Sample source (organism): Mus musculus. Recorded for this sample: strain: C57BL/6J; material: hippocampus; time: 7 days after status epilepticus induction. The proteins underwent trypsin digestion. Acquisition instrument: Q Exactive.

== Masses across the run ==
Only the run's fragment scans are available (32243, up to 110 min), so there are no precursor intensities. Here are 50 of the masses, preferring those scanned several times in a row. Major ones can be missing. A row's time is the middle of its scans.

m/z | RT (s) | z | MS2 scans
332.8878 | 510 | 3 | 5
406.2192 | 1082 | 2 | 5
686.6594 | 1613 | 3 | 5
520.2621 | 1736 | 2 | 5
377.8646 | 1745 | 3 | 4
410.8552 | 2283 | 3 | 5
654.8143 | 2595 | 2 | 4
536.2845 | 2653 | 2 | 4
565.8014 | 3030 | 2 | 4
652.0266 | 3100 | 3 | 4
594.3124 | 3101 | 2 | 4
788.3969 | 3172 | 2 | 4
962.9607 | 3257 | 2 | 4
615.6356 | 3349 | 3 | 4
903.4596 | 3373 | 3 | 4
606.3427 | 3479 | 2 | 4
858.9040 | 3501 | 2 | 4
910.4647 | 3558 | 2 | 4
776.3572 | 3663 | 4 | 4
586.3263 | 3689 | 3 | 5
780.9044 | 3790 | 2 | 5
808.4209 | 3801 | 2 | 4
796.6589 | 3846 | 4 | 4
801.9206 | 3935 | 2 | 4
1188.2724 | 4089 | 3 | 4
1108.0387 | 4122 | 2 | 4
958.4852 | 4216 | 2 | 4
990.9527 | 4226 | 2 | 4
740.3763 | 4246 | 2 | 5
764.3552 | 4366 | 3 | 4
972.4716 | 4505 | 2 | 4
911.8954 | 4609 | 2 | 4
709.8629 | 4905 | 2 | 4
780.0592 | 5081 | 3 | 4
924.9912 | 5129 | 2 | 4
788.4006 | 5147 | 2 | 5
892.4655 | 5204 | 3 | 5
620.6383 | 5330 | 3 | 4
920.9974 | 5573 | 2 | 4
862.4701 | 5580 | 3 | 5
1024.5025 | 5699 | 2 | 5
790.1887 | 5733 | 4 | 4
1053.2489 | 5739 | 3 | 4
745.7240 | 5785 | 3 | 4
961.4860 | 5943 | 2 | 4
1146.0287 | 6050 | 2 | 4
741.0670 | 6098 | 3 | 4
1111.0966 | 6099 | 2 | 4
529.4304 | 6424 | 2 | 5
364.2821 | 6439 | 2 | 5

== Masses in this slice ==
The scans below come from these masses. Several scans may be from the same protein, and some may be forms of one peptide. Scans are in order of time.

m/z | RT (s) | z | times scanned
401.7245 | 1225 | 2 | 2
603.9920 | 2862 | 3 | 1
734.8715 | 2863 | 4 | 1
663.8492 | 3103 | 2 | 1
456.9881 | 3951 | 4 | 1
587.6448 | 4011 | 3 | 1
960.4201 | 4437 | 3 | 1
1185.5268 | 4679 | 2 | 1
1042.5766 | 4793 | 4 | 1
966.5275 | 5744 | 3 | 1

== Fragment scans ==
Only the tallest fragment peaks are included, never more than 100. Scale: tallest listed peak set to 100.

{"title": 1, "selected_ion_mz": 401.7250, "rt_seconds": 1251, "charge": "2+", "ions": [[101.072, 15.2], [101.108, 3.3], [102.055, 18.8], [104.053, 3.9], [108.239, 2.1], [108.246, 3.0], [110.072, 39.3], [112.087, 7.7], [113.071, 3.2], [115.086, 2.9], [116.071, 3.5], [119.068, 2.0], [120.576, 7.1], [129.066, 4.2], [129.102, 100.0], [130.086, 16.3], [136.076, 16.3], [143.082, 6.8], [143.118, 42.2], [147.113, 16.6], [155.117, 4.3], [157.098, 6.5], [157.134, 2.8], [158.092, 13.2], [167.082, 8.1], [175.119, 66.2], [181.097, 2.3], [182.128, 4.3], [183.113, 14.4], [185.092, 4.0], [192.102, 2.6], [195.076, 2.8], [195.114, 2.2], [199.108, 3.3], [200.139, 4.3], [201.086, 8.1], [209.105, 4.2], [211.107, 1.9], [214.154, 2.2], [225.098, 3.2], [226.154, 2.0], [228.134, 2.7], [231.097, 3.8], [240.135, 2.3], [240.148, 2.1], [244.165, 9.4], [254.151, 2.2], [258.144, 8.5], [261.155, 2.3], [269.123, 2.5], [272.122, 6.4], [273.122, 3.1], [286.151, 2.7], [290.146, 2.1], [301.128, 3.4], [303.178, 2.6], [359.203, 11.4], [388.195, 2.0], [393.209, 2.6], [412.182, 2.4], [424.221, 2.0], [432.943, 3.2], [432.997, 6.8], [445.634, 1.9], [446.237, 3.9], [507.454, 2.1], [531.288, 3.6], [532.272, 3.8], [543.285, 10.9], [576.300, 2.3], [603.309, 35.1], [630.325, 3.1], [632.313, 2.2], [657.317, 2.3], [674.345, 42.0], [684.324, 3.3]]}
Possible identities:
1. KAAELDR	0.98
Fragment matches:
101.11 a_1
102.06 Imm-E
112.09 Imm-R-NH3
158.09 y_1-NH3
175.12 y_1
182.13 b_2-H2O
183.11 b_2-NH3
192.10 b_4-NH3++
200.14 b_2
254.15 b_3-NH3
272.12 int AAE
273.12 y_2-NH3
290.15 y_2
393.21 p-NH3++
532.27 y_4
603.31 y_5
657.32 y_6-NH3
674.35 y_6

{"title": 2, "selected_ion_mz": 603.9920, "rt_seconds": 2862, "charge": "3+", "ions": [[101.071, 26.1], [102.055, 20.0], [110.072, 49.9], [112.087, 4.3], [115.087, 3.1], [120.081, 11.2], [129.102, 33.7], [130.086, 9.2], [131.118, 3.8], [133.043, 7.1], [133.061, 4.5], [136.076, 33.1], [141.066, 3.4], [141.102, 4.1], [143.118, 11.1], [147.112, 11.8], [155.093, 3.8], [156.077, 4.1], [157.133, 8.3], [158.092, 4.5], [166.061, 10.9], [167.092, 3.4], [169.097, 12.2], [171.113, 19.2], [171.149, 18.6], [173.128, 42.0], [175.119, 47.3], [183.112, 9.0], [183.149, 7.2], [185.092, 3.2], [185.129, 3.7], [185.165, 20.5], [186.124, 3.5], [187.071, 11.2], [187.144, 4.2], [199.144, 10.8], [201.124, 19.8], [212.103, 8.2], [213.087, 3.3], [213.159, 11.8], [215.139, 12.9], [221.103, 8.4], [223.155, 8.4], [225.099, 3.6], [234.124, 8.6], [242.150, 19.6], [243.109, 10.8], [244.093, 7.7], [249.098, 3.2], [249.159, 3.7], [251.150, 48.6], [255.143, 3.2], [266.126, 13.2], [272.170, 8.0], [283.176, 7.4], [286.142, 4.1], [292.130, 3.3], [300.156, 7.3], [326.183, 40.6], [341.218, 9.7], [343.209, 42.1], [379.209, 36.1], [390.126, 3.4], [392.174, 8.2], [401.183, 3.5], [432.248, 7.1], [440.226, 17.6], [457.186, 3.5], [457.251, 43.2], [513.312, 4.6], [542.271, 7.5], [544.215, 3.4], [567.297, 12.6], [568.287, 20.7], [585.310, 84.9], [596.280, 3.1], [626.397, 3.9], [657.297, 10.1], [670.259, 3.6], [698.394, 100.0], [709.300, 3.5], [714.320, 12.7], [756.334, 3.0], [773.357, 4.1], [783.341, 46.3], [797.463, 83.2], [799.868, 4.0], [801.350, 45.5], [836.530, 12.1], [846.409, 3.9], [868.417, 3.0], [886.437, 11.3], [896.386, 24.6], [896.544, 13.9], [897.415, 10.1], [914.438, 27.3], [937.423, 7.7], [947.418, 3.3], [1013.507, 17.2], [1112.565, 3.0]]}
Possible identities:
1. LHQYDGSIVVIQNPAR	0.99
Fragment matches:
101.07 Imm-Q
110.07 Imm-H
112.09 Imm-R-NH3
136.08 Imm-Y
141.10 int PA-CO
158.09 y_1-NH3
169.10 int PA
171.15 int VV-CO
173.13 int SI-CO
175.12 y_1
183.11 int SI-H2O
185.17 int IV-CO
199.14 int VV
201.12 int SI
212.10 int NP
213.16 int IV
223.16 a_2
242.15 int IQ
243.11 int QN
251.15 b_2
266.13 int HQ
292.13 int QY
326.18 y_3-NH3
341.22 int VIQ
343.21 y_3
379.21 b_3
392.17 b_7-H2O++
401.18 b_7++
440.23 y_4-NH3
457.25 y_4
542.27 b_4
544.22 int HQYD
568.29 y_5-NH3
585.31 y_5
657.30 b_5
698.39 y_6
714.32 b_6
773.36 a_7
783.34 b_7-H2O
797.46 y_7
801.35 b_7
886.44 a_8
897.42 b_8-NH3
914.44 b_8
1013.51 b_9
1112.57 b_10

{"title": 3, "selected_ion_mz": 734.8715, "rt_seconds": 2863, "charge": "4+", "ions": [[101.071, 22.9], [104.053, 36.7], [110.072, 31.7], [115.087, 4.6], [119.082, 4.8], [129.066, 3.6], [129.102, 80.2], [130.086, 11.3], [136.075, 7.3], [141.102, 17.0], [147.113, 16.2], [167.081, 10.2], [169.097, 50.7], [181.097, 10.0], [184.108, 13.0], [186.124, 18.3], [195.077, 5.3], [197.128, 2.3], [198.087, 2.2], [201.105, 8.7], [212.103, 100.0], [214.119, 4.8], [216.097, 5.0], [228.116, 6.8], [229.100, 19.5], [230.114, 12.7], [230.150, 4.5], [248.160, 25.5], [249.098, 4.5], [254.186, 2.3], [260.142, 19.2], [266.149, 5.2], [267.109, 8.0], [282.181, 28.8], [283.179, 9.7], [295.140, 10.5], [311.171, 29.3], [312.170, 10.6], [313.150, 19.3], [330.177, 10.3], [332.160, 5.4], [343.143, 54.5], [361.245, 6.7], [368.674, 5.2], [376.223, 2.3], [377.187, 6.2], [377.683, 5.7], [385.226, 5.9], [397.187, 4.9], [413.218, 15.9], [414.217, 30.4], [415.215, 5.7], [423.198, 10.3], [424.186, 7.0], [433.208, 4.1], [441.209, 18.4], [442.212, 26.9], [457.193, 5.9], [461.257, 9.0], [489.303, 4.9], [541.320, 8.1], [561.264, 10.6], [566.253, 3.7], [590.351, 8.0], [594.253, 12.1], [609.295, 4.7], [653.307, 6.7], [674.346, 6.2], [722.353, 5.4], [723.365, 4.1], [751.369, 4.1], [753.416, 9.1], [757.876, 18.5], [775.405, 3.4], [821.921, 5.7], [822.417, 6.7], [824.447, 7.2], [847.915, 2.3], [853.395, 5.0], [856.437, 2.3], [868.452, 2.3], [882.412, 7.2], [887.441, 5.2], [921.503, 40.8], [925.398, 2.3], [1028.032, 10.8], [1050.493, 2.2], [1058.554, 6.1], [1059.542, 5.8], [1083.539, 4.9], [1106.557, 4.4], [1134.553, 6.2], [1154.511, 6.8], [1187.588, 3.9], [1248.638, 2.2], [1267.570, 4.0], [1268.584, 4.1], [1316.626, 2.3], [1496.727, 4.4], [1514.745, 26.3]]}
Possible identities:
1. MPNVPNTQPAIMKPTEEHPAYTQITK	0.99
Fragment matches:
101.07 Imm-Q
104.05 Imm-M
110.07 Imm-H
129.10 y_1-H2O
130.09 y_1-NH3
136.08 Imm-Y
147.11 y_1
201.11 a_2
229.10 b_2
230.15 y_2-H2O
248.16 y_2
282.18 int PAI
295.14 int PNT-H2O
311.17 int PNV
313.15 int PNT
332.16 int PAY
343.14 b_3
361.25 y_3
413.22 int PAIM
414.22 a_4
433.21 int PAYT
441.21 int PNTQ
442.21 b_4
457.19 int PTEE
461.26 y_8++
489.30 y_4
541.32 int PAIMK
561.26 int PAYTQ
590.35 y_5
594.25 int PTEEH
609.30 int PNTQPA
653.31 b_6
674.35 int PAYTQI
753.42 y_6
757.88 y_13++
821.92 y_14++
822.42 y_14++ isotope
824.45 y_7
882.41 b_8
887.44 y_15++
921.50 y_8
1028.03 y_18++
1050.49 b_10
1058.55 y_9
1496.73 y_13-H2O
1514.75 y_13

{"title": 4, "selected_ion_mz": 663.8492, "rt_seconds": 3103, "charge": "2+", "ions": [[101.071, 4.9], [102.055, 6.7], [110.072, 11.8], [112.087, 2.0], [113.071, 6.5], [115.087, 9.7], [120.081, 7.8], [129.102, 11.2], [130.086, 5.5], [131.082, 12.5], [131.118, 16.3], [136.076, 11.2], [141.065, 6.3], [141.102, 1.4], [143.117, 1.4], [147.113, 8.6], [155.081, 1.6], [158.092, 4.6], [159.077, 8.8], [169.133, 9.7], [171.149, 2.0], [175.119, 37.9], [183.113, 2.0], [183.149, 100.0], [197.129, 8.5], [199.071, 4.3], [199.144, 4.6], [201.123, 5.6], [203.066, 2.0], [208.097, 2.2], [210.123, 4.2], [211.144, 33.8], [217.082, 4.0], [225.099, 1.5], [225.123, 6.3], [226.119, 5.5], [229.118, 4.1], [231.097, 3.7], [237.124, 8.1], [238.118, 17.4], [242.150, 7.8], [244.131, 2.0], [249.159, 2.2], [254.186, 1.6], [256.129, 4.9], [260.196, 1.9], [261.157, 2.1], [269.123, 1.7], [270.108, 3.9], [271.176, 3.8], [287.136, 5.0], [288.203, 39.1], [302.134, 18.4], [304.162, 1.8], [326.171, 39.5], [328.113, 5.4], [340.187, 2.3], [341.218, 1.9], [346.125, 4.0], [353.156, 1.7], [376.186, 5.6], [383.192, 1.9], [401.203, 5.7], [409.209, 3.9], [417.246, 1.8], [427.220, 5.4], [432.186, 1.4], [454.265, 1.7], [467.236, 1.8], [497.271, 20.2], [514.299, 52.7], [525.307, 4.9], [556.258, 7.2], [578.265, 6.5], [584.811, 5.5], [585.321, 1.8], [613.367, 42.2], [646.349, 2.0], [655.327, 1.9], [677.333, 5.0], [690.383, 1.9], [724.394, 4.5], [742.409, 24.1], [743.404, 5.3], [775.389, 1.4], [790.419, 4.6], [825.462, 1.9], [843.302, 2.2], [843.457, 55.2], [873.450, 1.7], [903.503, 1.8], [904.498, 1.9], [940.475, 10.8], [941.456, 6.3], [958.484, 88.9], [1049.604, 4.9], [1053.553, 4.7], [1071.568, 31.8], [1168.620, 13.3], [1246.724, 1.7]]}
Possible identities:
1. GTPLDTEVPLER	0.99
Fragment matches:
102.06 Imm-E
112.09 Imm-R-NH3
131.08 a_2
141.07 b_2-H2O
158.09 y_1-NH3
159.08 b_2
169.13 int VP-CO
175.12 y_1
183.15 int PL-CO
197.13 int VP
199.07 int DT-H2O
201.12 int LD-CO
211.14 int PL
217.08 int DT
229.12 int LD
231.10 int TE
238.12 b_3-H2O
256.13 b_3
287.14 y_2-NH3
304.16 y_2
326.17 int PLD
328.11 int DTE-H2O
340.19 int PLE
346.13 int DTE
417.25 y_3
427.22 int TPLD
497.27 y_4-NH3
514.30 y_4
556.26 int PLDTE
584.81 y_10++
613.37 y_5
655.33 int PLDTEV
724.39 y_6-H2O
742.41 y_6
843.46 y_7
940.48 y_8-H2O
941.46 y_8-NH3
958.48 y_8
1053.55 y_9-H2O
1071.57 y_9
1168.62 y_10

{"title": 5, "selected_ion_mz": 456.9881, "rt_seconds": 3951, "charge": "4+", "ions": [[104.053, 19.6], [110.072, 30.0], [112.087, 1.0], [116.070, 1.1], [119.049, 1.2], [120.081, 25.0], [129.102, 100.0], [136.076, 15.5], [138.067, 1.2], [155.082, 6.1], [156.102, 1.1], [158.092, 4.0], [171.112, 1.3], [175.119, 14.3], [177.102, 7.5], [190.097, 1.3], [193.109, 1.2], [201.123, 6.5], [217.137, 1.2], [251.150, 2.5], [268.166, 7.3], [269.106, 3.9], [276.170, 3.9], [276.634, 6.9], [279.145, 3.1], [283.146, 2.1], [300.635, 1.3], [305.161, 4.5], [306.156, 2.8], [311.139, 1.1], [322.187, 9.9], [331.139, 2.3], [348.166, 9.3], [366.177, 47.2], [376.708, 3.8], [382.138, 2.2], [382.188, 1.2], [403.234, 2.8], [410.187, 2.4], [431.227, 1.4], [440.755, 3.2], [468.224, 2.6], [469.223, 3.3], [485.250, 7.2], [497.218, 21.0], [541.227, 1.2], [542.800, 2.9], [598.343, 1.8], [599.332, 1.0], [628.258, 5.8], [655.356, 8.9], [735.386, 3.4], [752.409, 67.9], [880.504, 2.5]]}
Possible identities:
1. DIHMMLGFKPGLYFR	0.99
Fragment matches:
104.05 Imm-M
110.07 Imm-H
112.09 Imm-R-NH3
120.08 Imm-F
136.08 Imm-Y
155.08 int PG
158.09 y_1-NH3
171.11 int LG
175.12 y_1
201.12 a_2
251.15 int IH
268.17 int PGL
269.11 int HM
276.17 int FK
283.15 int YF-CO
305.16 y_2-NH3
311.14 int YF
322.19 y_2
348.17 b_3-H2O
366.18 b_3
376.71 y_6++
382.19 int IHM
431.23 int PGLY
440.76 y_7++
468.22 y_3-NH3
469.22 a_4
485.25 y_3
497.22 b_4
542.80 y_9++
628.26 b_5
655.36 y_5
735.39 y_6-NH3
752.41 y_6
880.50 y_7

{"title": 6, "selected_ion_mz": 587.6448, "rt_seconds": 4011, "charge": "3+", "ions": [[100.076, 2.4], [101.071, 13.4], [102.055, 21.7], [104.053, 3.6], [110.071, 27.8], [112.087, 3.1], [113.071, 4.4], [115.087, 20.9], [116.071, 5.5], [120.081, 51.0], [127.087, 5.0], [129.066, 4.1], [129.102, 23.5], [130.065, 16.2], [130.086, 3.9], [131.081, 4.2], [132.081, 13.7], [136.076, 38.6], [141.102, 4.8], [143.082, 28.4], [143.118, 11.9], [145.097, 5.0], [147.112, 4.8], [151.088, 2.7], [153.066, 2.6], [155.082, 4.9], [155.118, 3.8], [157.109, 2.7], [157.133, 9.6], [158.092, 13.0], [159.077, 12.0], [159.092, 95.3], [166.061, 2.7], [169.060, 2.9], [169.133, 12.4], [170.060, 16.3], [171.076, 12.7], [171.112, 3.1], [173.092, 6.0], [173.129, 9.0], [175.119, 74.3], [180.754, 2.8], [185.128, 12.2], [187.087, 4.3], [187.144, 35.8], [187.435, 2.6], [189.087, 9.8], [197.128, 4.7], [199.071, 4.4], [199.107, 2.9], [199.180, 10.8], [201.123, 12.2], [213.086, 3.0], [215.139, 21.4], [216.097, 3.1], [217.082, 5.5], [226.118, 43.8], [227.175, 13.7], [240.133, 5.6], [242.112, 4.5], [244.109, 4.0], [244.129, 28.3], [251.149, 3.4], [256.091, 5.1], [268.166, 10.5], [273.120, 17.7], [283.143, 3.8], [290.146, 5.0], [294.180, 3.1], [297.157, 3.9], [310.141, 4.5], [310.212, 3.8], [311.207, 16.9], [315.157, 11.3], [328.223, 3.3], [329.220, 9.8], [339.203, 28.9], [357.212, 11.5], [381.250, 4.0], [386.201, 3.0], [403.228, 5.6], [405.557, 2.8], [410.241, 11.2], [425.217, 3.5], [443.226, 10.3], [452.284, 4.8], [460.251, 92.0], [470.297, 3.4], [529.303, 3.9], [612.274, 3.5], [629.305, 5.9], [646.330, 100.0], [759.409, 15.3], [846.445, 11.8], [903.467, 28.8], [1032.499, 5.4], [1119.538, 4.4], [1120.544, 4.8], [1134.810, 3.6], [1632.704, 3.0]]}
Possible identities:
1. AATIIATSEGSLWGLDR	0.99
Fragment matches:
102.06 Imm-E
112.09 Imm-R-NH3
115.09 a_2
143.08 b_2
143.12 int GL-CO
145.10 int AT-CO
155.08 int AT-H2O
157.11 y_1-H2O
157.13 int IA-CO
158.09 y_1-NH3
159.09 Imm-W
171.08 int TS-H2O
171.11 int GL
173.09 int AT
173.13 int SL-CO
175.12 y_1
185.13 int IA
187.14 int TI-CO
189.09 int TS
197.13 int TI-H2O
199.07 int SE-H2O
199.18 int II-CO
201.12 int SL
215.14 int TI
217.08 int SE
226.12 b_3-H2O
227.18 int II
244.11 int WG
244.13 b_3
273.12 y_2-NH3
290.15 y_2
310.21 int TII-H2O
315.16 y_5-NH3++
328.22 int TII
329.22 a_4
339.20 b_4-H2O
357.21 b_4
386.20 y_3-NH3
403.23 y_3
443.23 y_4-NH3
452.28 b_5-H2O
460.25 y_4
470.30 b_5
629.31 y_5-NH3
646.33 y_5
759.41 y_6
846.45 y_7
903.47 y_8
1032.50 y_9
1119.54 y_10
1120.54 y_10 isotope

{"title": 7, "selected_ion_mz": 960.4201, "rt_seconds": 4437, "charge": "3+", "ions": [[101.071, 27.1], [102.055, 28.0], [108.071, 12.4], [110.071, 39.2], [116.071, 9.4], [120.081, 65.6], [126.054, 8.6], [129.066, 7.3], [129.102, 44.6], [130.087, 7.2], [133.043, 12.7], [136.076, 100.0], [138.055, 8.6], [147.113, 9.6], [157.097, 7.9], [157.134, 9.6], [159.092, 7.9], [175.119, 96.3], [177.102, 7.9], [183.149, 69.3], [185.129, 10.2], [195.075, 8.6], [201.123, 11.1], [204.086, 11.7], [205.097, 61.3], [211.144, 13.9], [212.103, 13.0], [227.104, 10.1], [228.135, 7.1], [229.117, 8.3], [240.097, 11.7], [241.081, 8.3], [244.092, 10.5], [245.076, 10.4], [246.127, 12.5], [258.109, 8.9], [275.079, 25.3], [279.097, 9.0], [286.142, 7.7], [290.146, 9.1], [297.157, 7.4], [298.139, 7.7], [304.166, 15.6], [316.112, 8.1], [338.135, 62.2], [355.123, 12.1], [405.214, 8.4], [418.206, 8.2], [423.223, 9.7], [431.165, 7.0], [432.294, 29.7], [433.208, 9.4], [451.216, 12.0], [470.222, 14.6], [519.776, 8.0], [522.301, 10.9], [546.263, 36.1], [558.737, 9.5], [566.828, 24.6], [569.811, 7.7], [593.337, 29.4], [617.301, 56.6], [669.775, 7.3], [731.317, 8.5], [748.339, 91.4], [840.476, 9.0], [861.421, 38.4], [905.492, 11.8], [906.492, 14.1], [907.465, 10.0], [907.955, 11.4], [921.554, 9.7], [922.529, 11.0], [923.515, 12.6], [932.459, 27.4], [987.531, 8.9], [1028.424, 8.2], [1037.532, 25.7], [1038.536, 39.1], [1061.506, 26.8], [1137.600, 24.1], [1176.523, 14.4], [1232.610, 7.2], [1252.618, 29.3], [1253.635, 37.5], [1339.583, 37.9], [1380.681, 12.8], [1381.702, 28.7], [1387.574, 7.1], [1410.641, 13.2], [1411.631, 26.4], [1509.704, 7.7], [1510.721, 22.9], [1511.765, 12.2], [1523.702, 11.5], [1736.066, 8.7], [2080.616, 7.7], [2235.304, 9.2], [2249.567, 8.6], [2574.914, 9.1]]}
Possible identities:
1. [Gln->pyro-Glu]-QEPLGSDSEGVNC[Carbamidomethyl]LAYDEAIMAQQDR	0.99
Fragment matches:
101.07 Imm-Q
102.06 Imm-E
133.04 Imm-C(cam)
136.08 Imm-Y
175.12 y_1
241.08 b_2
286.14 int EGV
290.15 y_2
316.11 int DEA
338.14 b_3
418.21 y_3
423.22 a_4
433.21 b_4-H2O
451.22 b_4
470.22 int PLGSD
546.26 y_4
617.30 y_5
731.32 y_6-NH3
748.34 y_6
861.42 y_7
932.46 y_8
1061.51 y_9
1176.52 y_10
1339.58 y_11
1410.64 y_12
1523.70 y_13

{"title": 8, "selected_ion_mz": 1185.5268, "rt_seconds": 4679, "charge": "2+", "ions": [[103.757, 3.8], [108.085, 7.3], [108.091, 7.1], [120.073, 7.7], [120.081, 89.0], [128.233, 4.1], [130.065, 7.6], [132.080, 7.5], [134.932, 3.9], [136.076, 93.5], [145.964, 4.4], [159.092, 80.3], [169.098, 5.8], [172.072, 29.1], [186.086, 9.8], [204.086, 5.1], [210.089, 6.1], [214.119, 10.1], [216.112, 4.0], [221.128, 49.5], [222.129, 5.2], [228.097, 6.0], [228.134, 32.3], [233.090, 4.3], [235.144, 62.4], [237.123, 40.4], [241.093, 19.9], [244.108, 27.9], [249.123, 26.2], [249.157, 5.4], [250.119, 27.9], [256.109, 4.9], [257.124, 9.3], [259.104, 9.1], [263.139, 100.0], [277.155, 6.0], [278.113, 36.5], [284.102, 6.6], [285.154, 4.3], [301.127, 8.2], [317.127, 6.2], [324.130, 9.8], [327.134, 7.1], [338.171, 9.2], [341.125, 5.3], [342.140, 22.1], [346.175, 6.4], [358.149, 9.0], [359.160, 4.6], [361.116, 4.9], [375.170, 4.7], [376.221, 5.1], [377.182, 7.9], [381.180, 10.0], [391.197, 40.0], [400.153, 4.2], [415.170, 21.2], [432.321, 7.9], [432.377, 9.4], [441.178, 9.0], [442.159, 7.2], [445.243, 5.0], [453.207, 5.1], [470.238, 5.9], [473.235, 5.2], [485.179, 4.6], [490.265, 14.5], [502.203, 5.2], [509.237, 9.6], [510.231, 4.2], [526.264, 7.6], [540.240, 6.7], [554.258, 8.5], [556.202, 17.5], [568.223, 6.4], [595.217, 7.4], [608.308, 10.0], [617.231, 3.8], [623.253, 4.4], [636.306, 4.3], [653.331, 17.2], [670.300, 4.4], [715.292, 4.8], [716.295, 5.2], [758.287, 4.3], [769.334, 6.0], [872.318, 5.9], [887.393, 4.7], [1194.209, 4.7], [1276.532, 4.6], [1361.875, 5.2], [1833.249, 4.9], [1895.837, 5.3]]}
Possible identities:
1. VYINYYDMNAANVGWNGSTFA	0.90
Fragment matches:
120.08 Imm-F
136.08 Imm-Y
159.09 Imm-W
235.14 a_2
237.12 y_2
241.09 int NGS-H2O
257.12 int NAA
259.10 int NGS
263.14 b_2
285.15 int ANV
317.13 int MNA
338.17 y_3
358.15 int GWN
361.12 int DMN
376.22 b_3
391.20 int YIN
415.17 int GWNG
441.18 int NYY
442.16 int YYD
473.24 b_4-NH3
490.27 b_4
554.26 int YINY
556.20 int NYYD
636.31 b_5-NH3
653.33 b_5

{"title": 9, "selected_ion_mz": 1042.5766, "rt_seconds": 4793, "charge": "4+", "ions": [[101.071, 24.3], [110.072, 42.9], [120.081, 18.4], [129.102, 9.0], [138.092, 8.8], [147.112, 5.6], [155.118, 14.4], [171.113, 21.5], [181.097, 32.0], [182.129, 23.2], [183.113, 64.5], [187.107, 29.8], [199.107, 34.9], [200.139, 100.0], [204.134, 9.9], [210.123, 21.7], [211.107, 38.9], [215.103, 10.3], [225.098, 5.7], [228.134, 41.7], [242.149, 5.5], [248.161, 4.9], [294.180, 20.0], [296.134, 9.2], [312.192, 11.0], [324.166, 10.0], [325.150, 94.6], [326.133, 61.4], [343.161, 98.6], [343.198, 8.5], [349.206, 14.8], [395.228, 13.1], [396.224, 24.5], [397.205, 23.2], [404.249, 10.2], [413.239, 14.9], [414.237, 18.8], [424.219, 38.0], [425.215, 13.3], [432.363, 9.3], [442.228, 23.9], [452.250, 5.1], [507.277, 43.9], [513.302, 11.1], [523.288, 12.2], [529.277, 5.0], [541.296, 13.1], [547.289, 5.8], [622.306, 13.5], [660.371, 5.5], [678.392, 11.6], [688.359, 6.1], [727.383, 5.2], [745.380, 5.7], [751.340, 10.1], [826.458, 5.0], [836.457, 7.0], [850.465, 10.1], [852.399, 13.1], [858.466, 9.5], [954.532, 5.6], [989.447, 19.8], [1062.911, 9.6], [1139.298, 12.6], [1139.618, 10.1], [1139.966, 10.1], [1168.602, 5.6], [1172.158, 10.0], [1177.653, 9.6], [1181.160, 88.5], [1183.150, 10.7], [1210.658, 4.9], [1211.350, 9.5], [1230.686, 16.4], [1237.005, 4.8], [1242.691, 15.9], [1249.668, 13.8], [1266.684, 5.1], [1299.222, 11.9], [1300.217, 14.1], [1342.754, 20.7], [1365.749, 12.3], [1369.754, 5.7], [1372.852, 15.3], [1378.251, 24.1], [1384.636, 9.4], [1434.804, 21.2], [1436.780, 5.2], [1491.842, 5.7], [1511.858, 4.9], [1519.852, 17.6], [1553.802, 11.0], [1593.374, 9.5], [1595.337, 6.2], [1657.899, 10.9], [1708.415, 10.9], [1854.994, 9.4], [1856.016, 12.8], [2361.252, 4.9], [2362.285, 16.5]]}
Possible identities:
1. QVDVPTLTGAFGILASHVPTLQVLRPGLVVVHTEDGTTTK	0.99
Fragment matches:
101.07 a_1
110.07 Imm-H
120.08 Imm-F
129.10 y_1-H2O
147.11 y_1
171.11 int GI
181.10 int PT-H2O
187.11 int VD-CO
199.11 int PT
200.14 a_2
210.12 b_2-H2O
211.11 b_2-NH3
215.10 int VD
225.10 int SH
228.13 b_2
242.15 int LQ
248.16 y_2
294.18 int PTL-H2O
296.13 int ASH
312.19 int PTL
324.17 int SHV
325.15 b_3-H2O
326.13 b_3-NH3
343.16 b_3
343.20 int TLQ
349.21 y_3
413.24 int PTLT
414.24 a_4
424.22 b_4-H2O
442.23 b_4
507.28 y_5
541.30 int PTLTGA
622.31 y_6
751.34 y_7
836.46 b_8-H2O
852.40 y_8
989.45 y_9
1168.60 b_12-H2O
1172.16 y_22-H2O++
1181.16 y_22++
1230.69 y_23++
1242.69 y_36+++
1299.22 y_24++
1342.75 y_25++
1369.75 y_26-NH3++
1378.25 y_26++
1434.80 y_27++
1519.85 y_29++
1553.80 y_15
1593.37 y_30++
1854.99 y_36-NH3++

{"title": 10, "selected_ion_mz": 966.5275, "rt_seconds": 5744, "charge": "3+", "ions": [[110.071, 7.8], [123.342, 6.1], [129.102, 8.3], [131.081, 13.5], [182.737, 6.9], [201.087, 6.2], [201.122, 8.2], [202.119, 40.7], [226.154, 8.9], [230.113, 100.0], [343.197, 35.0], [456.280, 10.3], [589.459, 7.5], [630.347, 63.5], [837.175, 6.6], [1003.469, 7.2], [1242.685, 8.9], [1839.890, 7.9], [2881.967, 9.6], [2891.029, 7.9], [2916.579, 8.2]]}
Possible identities:
1. [Carbamidomethyl]-TALLDAAGVASLLTTAEAVVTEIPKEEK	0.35
Fragment matches:
129.10 y_1-H2O
131.08 a_1
201.09 int AE
201.12 int SL
202.12 a_2
226.15 int PK
230.11 b_2
343.20 b_3
456.28 b_4
630.35 y_5
1242.69 y_11

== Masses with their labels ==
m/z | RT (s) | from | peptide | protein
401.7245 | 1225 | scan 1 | KAAELDR | Scamp1
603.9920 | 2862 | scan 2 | LHQYDGSIVVIQNPAR | Cadm4
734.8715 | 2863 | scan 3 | MPNVPNTQPAIMKPTEEHPAYTQITK | Scamp1
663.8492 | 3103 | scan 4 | GTPLDTEVPLER | Pc
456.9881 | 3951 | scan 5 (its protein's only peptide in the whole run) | DIHMMLGFKPGLYFR | Slc6a7 (rests on one peptide)
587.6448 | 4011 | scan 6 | AATIIATSEGSLWGLDR | Prkar2a
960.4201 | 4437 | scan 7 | [Gln->pyro-Glu]-QEPLGSDSEGVNC[Carbamidomethyl]LAYDEAIMAQQDR | Otub1
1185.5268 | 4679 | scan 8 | VYINYYDMNAANVGWNGSTFA | Mif
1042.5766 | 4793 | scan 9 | QVDVPTLTGAFGILASHVPTLQVLRPGLVVVHTEDGTTTK | Atp5f1d
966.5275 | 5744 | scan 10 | [Carbamidomethyl]-TALLDAAGVASLLTTAEAVVTEIPKEEK (only a guess) | Hspd1, if the peptide is right

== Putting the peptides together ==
- Scans 1 and 3: 2 peptides of Secretory carrier-associated membrane protein 1 (Scamp1, Q8K021). These scans cover residues 53-78 and 97-103 of its 338 residues.